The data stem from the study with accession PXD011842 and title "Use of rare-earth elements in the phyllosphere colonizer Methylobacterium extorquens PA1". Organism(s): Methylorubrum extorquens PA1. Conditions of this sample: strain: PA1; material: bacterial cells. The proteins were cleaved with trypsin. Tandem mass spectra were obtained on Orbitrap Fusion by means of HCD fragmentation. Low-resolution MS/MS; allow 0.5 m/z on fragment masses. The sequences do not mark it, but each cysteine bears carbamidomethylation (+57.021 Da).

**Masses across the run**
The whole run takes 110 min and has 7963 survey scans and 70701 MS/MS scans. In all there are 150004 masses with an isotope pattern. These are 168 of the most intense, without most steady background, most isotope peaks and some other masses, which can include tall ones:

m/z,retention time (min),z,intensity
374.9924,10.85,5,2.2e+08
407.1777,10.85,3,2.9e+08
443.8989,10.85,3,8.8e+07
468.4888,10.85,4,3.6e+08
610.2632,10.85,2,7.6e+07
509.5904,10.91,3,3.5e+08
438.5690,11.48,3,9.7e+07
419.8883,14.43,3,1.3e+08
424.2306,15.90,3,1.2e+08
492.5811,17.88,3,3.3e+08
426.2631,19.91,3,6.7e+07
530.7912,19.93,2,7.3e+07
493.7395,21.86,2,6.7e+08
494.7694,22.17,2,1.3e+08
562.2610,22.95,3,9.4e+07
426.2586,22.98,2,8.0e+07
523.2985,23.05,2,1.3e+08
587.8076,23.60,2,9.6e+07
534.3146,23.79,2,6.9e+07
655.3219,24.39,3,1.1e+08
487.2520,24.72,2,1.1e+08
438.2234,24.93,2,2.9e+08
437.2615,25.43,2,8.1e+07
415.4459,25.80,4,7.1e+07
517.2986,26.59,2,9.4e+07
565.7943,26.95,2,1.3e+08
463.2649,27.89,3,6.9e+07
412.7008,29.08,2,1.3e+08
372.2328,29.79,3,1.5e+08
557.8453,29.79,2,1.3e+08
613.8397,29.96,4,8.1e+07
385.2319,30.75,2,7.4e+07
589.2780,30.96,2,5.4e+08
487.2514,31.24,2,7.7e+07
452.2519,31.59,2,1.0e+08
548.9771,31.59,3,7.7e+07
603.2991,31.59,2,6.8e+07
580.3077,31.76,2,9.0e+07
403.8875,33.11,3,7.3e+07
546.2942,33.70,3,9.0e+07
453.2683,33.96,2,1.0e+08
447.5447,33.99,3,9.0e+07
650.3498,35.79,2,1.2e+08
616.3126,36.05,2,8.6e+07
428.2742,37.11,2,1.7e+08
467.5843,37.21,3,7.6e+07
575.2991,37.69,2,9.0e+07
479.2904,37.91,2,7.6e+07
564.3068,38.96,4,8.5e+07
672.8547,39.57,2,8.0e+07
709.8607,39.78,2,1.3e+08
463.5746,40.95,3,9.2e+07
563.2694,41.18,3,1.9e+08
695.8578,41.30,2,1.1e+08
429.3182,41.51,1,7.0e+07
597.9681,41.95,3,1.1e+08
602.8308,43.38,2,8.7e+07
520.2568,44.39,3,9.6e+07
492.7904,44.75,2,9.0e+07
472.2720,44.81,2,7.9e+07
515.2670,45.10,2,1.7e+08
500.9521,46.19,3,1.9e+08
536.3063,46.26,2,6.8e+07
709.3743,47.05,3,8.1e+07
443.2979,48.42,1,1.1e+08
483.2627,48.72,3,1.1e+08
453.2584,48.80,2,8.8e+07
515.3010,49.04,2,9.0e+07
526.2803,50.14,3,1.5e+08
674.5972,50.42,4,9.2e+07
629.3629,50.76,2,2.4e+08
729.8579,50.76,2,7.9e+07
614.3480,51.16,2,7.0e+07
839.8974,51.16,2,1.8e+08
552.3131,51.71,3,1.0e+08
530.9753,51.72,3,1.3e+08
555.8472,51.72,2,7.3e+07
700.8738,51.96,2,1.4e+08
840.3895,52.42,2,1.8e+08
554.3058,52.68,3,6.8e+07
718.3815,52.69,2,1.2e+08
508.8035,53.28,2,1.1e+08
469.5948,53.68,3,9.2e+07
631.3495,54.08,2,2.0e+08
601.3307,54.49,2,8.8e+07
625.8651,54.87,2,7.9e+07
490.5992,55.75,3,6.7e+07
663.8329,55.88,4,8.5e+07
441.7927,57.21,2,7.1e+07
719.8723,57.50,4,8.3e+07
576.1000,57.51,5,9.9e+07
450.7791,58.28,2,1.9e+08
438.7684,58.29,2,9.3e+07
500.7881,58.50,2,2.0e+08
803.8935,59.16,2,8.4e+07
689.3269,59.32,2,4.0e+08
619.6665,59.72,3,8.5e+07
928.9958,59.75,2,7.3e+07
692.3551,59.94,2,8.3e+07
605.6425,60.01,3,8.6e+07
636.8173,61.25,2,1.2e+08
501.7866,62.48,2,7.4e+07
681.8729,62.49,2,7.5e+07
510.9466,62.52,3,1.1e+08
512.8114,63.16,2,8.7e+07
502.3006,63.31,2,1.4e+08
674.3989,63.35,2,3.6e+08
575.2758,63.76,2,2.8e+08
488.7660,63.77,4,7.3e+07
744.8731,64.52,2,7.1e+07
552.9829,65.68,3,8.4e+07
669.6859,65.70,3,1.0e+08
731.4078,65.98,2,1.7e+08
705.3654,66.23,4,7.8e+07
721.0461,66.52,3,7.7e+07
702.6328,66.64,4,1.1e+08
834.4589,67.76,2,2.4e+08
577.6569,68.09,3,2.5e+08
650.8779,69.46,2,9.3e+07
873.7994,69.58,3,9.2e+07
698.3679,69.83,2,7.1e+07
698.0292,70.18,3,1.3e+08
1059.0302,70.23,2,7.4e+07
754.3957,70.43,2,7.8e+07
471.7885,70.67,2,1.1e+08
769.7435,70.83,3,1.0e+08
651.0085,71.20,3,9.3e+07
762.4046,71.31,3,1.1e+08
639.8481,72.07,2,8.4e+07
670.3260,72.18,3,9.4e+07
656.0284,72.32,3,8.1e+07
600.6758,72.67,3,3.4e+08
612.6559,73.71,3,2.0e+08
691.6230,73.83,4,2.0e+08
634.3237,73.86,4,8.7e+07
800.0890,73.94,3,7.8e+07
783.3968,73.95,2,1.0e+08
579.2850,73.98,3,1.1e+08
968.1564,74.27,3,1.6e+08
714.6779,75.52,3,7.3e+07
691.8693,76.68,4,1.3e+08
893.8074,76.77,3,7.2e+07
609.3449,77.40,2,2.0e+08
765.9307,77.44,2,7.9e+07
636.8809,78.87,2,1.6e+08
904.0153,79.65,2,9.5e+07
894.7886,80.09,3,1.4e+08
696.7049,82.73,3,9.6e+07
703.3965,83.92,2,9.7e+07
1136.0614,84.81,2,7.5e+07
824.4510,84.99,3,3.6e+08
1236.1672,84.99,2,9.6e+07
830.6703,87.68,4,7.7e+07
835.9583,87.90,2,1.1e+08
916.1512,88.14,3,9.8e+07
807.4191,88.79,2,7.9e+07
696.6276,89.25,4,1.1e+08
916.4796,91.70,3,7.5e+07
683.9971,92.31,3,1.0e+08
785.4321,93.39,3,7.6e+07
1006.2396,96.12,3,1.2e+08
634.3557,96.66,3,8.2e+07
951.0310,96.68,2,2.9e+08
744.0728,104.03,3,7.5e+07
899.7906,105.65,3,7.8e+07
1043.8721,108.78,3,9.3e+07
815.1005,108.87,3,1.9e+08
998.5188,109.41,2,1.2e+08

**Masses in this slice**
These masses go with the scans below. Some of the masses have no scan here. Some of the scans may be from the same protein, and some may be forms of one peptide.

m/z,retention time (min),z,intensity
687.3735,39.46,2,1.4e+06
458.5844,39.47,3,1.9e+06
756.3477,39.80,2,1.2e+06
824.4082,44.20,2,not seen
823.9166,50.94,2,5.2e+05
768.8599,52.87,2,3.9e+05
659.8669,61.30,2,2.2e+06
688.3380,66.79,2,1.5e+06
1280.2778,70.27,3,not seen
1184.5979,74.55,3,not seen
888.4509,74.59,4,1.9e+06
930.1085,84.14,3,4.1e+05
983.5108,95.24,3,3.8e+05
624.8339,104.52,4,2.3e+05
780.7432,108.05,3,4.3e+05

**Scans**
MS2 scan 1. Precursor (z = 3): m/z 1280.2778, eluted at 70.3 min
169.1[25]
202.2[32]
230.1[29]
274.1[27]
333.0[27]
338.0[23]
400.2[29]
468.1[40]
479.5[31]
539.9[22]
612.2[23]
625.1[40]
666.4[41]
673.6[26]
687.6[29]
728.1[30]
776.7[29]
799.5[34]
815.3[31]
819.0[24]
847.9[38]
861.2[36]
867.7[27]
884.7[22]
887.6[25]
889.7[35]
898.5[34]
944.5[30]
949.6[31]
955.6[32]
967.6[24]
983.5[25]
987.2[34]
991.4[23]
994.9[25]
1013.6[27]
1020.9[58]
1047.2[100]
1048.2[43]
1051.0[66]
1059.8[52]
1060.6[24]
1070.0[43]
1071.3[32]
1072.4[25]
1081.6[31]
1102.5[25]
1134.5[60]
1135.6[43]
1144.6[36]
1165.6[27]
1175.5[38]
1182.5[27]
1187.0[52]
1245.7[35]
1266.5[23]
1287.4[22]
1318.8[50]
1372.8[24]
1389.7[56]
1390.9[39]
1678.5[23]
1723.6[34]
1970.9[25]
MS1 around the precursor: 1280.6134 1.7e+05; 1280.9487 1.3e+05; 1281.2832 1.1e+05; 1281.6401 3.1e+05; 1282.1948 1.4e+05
Leading candidate: unidentified

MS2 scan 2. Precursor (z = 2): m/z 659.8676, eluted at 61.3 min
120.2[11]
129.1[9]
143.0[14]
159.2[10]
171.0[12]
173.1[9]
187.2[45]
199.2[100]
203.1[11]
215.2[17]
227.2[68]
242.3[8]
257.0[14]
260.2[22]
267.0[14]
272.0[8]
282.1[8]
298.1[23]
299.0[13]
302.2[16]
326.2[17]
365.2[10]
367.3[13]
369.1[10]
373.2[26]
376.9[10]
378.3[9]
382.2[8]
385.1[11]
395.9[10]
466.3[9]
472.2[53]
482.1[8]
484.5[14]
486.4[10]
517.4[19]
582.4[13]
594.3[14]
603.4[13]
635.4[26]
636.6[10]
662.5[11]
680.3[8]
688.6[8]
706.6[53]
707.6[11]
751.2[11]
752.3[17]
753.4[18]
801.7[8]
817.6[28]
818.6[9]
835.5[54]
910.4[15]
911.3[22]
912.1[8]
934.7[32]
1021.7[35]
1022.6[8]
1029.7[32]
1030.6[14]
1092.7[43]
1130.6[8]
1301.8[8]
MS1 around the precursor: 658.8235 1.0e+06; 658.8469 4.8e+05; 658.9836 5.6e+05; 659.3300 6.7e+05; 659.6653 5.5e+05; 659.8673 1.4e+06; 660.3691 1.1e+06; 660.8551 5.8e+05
Leading candidate: LLASVEAYPDLK
Confidence: 0.99
Peak labels: 199.2 a2+; 227.2 b2+; 835.5 y7+; 706.6 y6+; 472.2 y4+; 1092.7 y10+; 1021.7 y9+; 934.7 y8+; 817.6 y7-H2O+; 635.4 y5+; 298.1 b3+; 260.2 y2+; 484.5 b5+; 367.3 b4-H2O+; 603.4 y11++; 385.1 b4+; 707.6 y6+ isotope; 636.6 y5+ isotope; 818.6 y7-H2O+ isotope; 129.1 y1-H2O+; 466.3 b5-H2O+; 1022.6 y9+ isotope; 242.3 y2-H2O+

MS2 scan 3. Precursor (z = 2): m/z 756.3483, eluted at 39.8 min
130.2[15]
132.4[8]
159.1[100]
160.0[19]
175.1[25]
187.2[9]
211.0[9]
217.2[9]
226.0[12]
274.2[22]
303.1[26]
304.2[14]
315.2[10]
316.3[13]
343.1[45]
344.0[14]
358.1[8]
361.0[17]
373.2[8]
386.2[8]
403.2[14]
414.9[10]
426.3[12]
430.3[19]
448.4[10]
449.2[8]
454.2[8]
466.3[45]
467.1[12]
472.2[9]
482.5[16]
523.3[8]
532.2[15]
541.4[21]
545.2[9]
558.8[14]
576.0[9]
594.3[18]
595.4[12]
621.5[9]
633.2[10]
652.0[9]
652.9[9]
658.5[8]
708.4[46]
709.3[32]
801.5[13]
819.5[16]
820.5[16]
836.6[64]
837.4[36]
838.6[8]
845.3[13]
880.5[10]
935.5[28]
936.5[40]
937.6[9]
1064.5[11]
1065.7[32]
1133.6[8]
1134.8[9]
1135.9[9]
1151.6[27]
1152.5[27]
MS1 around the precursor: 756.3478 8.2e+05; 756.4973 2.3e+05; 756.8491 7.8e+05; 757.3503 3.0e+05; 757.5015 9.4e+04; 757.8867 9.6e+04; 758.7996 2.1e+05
Leading candidate: SSWSEVQNQYQR
Confidence: 0.99
Peak labels: 159.1 Imm-W; 836.6 y6+; 708.4 y5+; 466.3 y3+; 343.1 b3-H2O+; 837.4 y6+ isotope; 935.5 y7+; 1151.6 y9+; 303.1 y2+; 175.1 b2+ or y1+; 430.3 b4-H2O+; 594.3 y4+; 467.1 y3+ isotope; 1064.5 y8+; 658.5 b6-H2O+; 1133.6 y9-H2O+; 449.2 y3-NH3+

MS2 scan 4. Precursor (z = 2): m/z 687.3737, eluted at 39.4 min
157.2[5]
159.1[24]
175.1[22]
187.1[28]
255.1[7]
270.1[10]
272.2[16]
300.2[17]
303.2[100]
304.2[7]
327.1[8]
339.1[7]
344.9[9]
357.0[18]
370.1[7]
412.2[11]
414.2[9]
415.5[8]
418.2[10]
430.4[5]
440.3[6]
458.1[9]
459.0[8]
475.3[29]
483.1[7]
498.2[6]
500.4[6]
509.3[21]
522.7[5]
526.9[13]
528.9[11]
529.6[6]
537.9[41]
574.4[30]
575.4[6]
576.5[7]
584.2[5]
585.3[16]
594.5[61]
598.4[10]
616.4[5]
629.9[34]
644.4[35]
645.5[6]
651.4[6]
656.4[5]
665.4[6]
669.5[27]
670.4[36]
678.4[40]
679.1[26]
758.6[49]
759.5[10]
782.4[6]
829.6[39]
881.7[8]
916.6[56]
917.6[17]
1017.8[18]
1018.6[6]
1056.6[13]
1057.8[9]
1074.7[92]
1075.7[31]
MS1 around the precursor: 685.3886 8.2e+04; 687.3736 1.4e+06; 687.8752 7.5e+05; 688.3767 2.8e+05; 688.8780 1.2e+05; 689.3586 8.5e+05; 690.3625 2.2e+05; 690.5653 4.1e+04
Leading candidate: DAIGTSAALVGDKR
Confidence: 0.99
Peak labels: 303.2 y2+; 1074.7 y11+; 594.5 y12++; 916.6 y9+; 758.6 y7+; 537.9 y11++; 678.4 p-H2O++; 829.6 y8+; 629.9 y13++; 1075.7 y11+ isotope; 574.4 y5+; 475.3 y4+; 187.1 b2+; 669.5 y6-H2O+ or b8-H2O+; 159.1 a2+; 175.1 y1+; 509.3 y10++; 1017.8 y10+; 357.0 b4+; 300.2 b3+; 917.6 y9+ isotope; 272.2 a3+; 1056.6 y11-H2O+; 528.9 y11-H2O++; 759.5 y7+ isotope; 598.4 b7-H2O+; 418.2 y3+; 458.1 b5+; 1057.8 y11-H2O+ isotope; 415.5 y8++; 339.1 b4-H2O+; 575.4 y5+ isotope; 440.3 b5-H2O+; 1018.6 y10+ isotope; 782.4 b9-H2O+; 430.4 a5+; 157.2 y1-H2O+; 616.4 b7+

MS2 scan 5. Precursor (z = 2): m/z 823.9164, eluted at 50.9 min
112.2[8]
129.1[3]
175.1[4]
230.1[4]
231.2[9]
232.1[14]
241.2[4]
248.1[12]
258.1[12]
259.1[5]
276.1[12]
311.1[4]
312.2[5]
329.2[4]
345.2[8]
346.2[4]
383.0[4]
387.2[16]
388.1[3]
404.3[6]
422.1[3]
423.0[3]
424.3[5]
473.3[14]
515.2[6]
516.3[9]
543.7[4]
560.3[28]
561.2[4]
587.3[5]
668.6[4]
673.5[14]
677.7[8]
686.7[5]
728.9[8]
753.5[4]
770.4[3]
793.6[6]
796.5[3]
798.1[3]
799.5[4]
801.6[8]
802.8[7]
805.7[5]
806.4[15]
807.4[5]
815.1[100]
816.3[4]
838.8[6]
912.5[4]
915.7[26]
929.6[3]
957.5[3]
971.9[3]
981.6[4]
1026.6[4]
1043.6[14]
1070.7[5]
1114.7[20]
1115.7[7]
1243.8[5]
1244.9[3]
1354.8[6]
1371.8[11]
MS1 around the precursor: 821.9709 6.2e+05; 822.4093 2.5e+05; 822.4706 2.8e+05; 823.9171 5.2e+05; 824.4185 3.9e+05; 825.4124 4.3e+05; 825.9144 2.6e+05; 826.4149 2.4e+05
Leading candidate: QFQEAQNQLSGALGR
Confidence: 0.99
Peak labels: 815.1 p-H2O++; 560.3 y6+; 915.7 y9+; 1114.7 y11+; 387.2 b3-NH3+; 232.1 y2+; 673.5 y7+; 473.3 y5+; 1043.6 y10+; 248.1 a2+; 276.1 b2+; 258.1 b2-H2O+; 1371.8 y13+; 516.3 b4-NH3+; 801.6 y8+; 345.2 y3+; 1115.7 y11+ isotope; 515.2 b4-H2O+; 404.3 b3+; 1354.8 y13-NH3+; 1243.8 y12+; 587.3 b5-NH3+; 561.2 y6+ isotope; 1026.6 y10-NH3+; 175.1 y1+; 957.5 b8-NH3+; 1244.9 y12+ isotope; 388.1 b3-NH3+ isotope

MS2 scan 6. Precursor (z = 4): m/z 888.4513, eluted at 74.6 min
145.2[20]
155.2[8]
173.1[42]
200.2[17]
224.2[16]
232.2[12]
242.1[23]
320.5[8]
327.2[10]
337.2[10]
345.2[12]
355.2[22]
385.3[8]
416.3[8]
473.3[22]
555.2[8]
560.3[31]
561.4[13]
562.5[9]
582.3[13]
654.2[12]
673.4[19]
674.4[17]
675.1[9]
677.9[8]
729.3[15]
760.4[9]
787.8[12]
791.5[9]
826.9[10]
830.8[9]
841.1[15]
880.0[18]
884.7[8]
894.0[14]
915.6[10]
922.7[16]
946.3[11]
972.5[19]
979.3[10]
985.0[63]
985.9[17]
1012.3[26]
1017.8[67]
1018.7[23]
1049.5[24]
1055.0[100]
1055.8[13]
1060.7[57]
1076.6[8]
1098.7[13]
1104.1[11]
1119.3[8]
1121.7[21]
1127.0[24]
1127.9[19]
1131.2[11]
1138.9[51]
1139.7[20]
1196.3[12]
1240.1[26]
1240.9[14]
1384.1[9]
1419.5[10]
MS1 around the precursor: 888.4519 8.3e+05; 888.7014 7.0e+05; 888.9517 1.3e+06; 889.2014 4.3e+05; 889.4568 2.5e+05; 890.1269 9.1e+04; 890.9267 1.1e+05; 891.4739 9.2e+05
Compared with scan 5, this peptide measures about 1903.96 Da heavier. The peaks in common include scan 5's y2+, y3+, y5+, y6+, y7+ and y9+.
Leading candidate: ATSIQVDASTVSDPEKFKQFQEAQNQLSGALGR
Confidence: 0.99
Peak labels: 985.0 y27+++; 1138.9 y20++; 173.1 b2+; 560.3 y6+; 1240.1 y22++; 1127.0 y31+++; 242.1 b3-H2O+; 473.3 y5+; 355.2 b4-H2O+; 145.2 a2+; 673.4 y7+; 922.7 y25+++; 561.4 y6+ isotope; 582.3 b6-H2O+; 345.2 y3+; 232.2 y2+; 1196.3 y21++; 915.6 y9+; 327.2 y3-H2O+; 826.9 y22+++; 337.2 y7++; 416.3 y4+; 155.2 b2-H2O+

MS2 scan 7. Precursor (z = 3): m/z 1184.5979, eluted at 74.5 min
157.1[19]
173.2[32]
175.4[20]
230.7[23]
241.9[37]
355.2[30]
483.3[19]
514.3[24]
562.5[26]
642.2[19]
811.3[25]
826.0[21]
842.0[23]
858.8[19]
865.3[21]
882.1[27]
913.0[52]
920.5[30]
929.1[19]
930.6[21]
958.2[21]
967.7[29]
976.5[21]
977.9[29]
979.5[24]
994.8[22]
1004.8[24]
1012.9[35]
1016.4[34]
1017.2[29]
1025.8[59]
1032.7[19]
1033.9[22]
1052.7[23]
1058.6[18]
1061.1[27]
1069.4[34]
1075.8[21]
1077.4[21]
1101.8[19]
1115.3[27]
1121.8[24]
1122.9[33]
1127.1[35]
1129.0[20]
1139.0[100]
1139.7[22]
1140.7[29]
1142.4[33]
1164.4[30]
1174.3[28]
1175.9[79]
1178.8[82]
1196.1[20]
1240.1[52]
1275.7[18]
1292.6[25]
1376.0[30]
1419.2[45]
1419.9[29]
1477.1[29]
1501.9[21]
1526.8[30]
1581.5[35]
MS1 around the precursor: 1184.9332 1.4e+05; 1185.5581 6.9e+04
Leading candidate: ATSIQVDASTVSDPEKFKQFQEAQN[+0.9840]QLSGALGR
Confidence: 0.30
Runners-up: ATSIQVDASTVSDPEKFKQFQEAQ[+0.9840]NQLSGALGR (confidence 0.10); ATSIQVDASTVSDPEKFKQFQEAQNQ[+0.9840]LSGALGR (confidence 0.05); ATSIQVDASTVSDPEKFKQFQEAQNQLSGALGR at M+1 (confidence 0.05)
Peak labels (best match): 1139.0 y20++; 1178.8 p-H2O+++; 1025.8 y18++; 1240.1 y22++; 1419.2 y26++; 173.2 b2+ or y3++; 355.2 b4-H2O+; 1477.1 y27++; 1501.9 b15+ or y14-H2O+; 483.3 b5-H2O+; 157.1 y1-H2O+; 1275.7 b13+

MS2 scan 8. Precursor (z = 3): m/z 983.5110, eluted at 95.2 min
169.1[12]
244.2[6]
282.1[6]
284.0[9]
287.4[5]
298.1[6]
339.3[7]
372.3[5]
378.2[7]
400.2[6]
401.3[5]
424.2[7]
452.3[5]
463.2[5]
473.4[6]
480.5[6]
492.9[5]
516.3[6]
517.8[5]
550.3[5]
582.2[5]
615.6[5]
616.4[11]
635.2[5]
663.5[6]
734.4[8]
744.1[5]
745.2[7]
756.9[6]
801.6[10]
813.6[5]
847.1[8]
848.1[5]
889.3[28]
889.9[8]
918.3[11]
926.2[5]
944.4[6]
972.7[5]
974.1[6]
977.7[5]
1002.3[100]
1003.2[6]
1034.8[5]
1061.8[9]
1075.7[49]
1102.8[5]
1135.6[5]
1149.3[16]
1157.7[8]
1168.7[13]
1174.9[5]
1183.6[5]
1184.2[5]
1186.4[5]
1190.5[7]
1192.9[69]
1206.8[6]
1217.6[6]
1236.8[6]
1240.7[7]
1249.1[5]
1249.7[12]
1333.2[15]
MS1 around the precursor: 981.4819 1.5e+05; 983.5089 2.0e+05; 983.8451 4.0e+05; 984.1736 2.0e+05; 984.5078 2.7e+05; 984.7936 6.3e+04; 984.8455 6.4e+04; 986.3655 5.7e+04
Leading candidate: LGIPAISFFPYTEPSLRDPTGSEALNR
Confidence: 0.90
Peak labels: 1002.3 y18++; 1192.9 y21++; 1075.7 y19++; 889.3 y24+++; 1149.3 y20++; 1333.2 y24++; 284.0 b3+; 756.9 y14++; 1206.8 b11+; 944.4 y9+; 473.4 y4+; 452.3 b5+; 1249.1 y22++

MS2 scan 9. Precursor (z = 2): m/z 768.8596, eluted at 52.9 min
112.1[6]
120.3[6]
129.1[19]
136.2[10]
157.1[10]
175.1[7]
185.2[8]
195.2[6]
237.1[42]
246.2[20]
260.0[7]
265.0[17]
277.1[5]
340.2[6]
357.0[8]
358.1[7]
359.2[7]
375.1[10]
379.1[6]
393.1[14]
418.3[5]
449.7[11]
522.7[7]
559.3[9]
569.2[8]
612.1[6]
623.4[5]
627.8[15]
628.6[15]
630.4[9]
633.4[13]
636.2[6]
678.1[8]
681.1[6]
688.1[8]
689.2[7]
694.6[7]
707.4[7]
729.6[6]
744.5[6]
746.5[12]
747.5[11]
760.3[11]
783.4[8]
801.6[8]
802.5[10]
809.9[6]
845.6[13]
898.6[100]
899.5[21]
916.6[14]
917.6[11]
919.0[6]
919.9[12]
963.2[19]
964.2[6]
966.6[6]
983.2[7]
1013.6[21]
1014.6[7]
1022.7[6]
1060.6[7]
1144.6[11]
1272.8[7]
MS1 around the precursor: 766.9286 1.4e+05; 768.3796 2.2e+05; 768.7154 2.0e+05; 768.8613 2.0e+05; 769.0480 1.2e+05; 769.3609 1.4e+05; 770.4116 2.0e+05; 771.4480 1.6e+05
Leading candidate: TYQMDPGNAAEALR
Confidence: 0.99
Peak labels: 898.6 y9+; 237.1 a2+; 1013.6 y10+; 899.5 y9+ isotope; 265.0 b2+; 393.1 b3+; 449.7 y9++; 1144.6 y11+; 157.1 y1-H2O+; 136.2 Imm-Y; 375.1 b3-H2O+; 630.4 y6+; 559.3 y5+; 801.6 y8+; 783.4 y8-H2O+; 175.1 y1+; 1014.6 y10+ isotope; 1272.8 y12+; 744.5 y7+

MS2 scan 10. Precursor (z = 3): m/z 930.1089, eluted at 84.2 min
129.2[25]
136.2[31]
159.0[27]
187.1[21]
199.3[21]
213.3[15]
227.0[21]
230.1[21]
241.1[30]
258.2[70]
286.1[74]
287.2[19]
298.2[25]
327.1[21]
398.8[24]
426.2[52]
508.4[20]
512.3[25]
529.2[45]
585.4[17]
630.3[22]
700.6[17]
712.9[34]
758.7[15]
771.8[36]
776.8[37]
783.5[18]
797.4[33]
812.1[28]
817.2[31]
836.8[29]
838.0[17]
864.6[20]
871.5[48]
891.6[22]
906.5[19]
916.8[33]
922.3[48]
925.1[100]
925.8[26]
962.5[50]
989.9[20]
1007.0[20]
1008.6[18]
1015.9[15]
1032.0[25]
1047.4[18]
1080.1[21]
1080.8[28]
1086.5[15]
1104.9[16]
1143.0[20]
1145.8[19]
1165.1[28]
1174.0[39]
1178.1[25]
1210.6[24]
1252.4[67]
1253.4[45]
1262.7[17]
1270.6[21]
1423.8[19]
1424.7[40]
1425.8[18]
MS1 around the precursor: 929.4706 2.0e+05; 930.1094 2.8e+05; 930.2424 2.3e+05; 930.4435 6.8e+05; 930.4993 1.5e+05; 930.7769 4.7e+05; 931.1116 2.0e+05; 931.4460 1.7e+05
Leading candidate: WVASWFYPEAKPMETFTSTPGAER
Confidence: 0.90
Peak labels: 925.1 y17++; 286.1 b2+; 258.2 a2+; 1252.4 y22++; 426.2 b4-H2O+; 529.2 y5+; 776.8 y14++; 797.4 b13++; 136.2 Imm-Y; 812.1 y15++; 159.0 Imm-W; 630.3 y6+ or b5+; 1080.1 y19++ or b18++; 1423.8 y13+

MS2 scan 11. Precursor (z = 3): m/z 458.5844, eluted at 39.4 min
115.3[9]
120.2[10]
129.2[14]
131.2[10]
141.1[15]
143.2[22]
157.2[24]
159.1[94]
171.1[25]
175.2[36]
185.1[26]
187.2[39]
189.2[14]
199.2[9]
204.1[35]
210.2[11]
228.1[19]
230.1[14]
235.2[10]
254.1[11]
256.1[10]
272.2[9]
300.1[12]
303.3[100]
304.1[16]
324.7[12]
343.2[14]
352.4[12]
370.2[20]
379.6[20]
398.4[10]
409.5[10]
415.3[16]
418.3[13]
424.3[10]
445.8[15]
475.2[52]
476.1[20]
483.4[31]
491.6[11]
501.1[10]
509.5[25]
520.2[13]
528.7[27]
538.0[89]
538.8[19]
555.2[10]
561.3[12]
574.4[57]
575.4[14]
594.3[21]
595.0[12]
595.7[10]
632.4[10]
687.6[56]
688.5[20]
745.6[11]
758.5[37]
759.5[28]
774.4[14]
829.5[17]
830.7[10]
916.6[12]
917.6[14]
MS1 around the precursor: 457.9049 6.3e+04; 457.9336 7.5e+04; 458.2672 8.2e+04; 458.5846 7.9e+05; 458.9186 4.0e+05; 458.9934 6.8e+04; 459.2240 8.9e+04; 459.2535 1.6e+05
The same neutral mass as scan 4, in a different charge state and at about the same time. Shared peaks include scan 4's y4+, y5+, y7+, y8+, y8++, y9+, y10++ and y11++.
Leading candidate: DAIGTSAALVGDKR
Confidence: 0.99
Peak labels: 303.3 y2+; 159.1 a2+; 538.0 y11++; 574.4 y5+; 687.6 y6+; 475.2 y4+; 187.2 b2+; 758.5 y7+; 175.2 y1+; 509.5 y10++; 157.2 y1-H2O+; 688.5 y6+ isotope; 476.1 y4+ isotope; 829.5 y8+; 415.3 y8++; 575.4 y5+ isotope; 418.3 y3+; 916.6 y9+; 300.1 b3+; 830.7 y8+ isotope; 272.2 a3+

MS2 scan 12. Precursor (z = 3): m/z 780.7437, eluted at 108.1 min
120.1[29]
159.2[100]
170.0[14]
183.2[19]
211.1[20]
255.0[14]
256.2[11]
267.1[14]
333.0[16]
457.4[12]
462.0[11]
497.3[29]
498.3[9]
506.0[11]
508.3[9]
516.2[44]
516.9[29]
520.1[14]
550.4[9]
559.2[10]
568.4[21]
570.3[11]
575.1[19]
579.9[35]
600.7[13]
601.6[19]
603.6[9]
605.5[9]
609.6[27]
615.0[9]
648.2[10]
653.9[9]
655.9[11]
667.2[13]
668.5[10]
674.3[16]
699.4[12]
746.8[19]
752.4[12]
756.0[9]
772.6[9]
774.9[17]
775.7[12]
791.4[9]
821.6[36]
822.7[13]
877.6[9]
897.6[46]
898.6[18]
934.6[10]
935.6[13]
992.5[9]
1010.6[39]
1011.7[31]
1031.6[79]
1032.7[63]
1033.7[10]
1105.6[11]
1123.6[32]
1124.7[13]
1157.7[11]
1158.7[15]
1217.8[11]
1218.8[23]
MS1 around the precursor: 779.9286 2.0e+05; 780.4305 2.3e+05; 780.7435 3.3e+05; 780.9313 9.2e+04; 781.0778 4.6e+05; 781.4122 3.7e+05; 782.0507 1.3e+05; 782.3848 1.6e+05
Leading candidate: EHSLTVDDLIWPLFVIEGEK
Confidence: 0.99
Peak labels: 159.2 Imm-W; 1031.6 y9+; 1032.7 y9+ isotope; 897.6 b8+; 516.2 y9++; 1010.6 b9+; 821.6 y7+; 1123.6 b10+; 1011.7 b9+ isotope; 120.1 Imm-F; 609.6 y10++; 568.4 b5+; 898.6 b8+ isotope; 774.9 p-H2O+++; 674.3 y6+; 267.1 b2+; 1124.7 b10+ isotope; 667.2 b6+; 822.7 y7+ isotope; 506.0 b9++; 1217.8 y10+; 934.6 y8+; 992.5 b9-H2O+; 550.4 b5-H2O+

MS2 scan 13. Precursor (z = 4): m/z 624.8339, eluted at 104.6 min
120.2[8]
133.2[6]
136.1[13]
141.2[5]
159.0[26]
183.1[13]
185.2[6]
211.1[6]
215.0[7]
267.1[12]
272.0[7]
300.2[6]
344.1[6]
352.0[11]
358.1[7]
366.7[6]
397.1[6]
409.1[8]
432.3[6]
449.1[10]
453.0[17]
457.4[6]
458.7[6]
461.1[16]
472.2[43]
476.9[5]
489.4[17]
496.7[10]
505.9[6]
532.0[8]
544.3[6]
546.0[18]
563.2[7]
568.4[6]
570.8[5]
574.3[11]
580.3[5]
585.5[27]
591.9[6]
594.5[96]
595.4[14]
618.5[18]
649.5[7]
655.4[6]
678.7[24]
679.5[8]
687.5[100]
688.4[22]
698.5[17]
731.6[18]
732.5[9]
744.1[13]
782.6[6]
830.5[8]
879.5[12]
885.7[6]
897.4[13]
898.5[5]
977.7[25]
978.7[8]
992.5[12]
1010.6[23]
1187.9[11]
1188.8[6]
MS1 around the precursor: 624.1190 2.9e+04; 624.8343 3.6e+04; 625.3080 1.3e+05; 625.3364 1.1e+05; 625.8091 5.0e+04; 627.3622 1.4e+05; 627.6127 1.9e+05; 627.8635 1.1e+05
Compared with scan 12, the neutral mass is about 156.10 Da heavier. Shared peaks include scan 12's b2+, b5+, b8+, b9+ and b9++. Moved by the same mass, divided by the ion's charge: that scan's y6+ to 830.5 (y7+ here), y7+ to 977.7 (y8+ here), y9+ to 1187.9 (y10+ here), y9++ to 594.5 (y10++ here), y10++ to 687.5 (y11++ here).
Leading candidate: EHSLTVDDLIWPLFVIEGEKR
Confidence: 0.99
Peak labels: 687.5 y11++; 594.5 y10++; 585.5 y10-H2O++; 977.7 y8+; 678.7 y11-H2O++; 1010.6 b9+; 546.0 y9++; 731.6 y6+; 618.5 y5+; 489.4 y4+; 897.4 b8+; 744.1 y12++; 879.5 b8-H2O+; 267.1 b2+; 992.5 b9-H2O+; 1187.9 y10+; 496.7 y12+++; 732.5 y6+ isotope; 830.5 y7+; 120.2 Imm-F; 978.7 y8+ isotope; 649.5 b6-H2O+; 782.6 b7+; 1188.8 y10+ isotope; 505.9 b9++; 432.3 y3+; 568.4 b5+; 655.4 b11++; 898.5 b8+ isotope

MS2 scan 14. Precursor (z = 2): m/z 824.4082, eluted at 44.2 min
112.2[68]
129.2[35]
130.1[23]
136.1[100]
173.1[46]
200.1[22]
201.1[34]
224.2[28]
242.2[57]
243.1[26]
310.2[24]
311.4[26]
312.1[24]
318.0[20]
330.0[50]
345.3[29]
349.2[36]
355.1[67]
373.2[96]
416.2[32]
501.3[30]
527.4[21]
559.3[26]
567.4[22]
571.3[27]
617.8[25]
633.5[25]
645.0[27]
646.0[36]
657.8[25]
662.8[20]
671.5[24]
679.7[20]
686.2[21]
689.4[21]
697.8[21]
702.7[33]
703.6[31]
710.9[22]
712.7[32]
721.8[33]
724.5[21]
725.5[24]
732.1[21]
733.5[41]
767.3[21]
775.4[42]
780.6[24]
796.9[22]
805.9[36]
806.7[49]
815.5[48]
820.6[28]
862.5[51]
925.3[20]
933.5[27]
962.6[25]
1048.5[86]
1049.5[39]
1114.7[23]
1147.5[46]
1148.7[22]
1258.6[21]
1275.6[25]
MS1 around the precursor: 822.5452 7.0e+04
Leading candidate: ATSIQVDASTVSDPEK
Confidence: 0.99
Peak labels: 373.2 y3+ or b4+; 1048.5 y10+; 242.2 b3-H2O+; 862.5 y8+; 815.5 p-H2O++; 173.1 b2+; 1147.5 y11+; 775.4 y7+; 1049.5 y10+ isotope; 501.3 b5+; 345.3 a4+; 933.5 y9+; 1275.6 y12+ or b13+; 1258.6 b13-NH3+ or y12-NH3+

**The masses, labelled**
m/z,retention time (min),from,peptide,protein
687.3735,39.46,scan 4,DAIGTSAALVGDKR,hemB
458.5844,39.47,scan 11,DAIGTSAALVGDKR,hemB
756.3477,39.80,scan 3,SSWSEVQNQYQR,LemA family protein (A0A1S1P5F0)
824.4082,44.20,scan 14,ATSIQVDASTVSDPEK,LemA family protein (A0A1S1P5F0)
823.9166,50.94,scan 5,QFQEAQNQLSGALGR,LemA family protein (A0A1S1P5F0)
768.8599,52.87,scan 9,TYQMDPGNAAEALR,hemB
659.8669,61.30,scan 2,LLASVEAYPDLK,LemA family protein (A0A1S1P5F0)
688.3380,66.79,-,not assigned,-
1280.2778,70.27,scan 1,not assigned,-
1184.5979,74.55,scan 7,ATSIQVDASTVSDPEKFKQFQEAQN[+0.9840]QLSGALGR (only a guess),"LemA family protein (A0A1S1P5F0), if the peptide is right"
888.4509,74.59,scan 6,ATSIQVDASTVSDPEKFKQFQEAQNQLSGALGR,LemA family protein (A0A1S1P5F0)
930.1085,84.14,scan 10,WVASWFYPEAKPMETFTSTPGAER,LemA family protein (A0A1S1P5F0)
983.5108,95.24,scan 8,LGIPAISFFPYTEPSLRDPTGSEALNR,hemB
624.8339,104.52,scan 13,EHSLTVDDLIWPLFVIEGEKR,hemB
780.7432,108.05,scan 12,EHSLTVDDLIWPLFVIEGEK,hemB

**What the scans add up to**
- Scans 2, 3, 5, 6, 10 and 14: 6 peptides of LemA family protein (BK022_00730, A0A1S1P5F0, Methylorubrum extorquens). These scans cover residues 50-61, 94-138 and 182-205 of its 211 residues. Scan 7 may belong here too.
- Scans 4, 8, 9, 11, 12 and 13: 5 peptides of Delta-aminolevulinic acid dehydratase (hemB, A0AAX3WFN2, Methylorubrum extorquens). These scans cover residues 45-65, 93-119 and 230-257 of its 351 residues.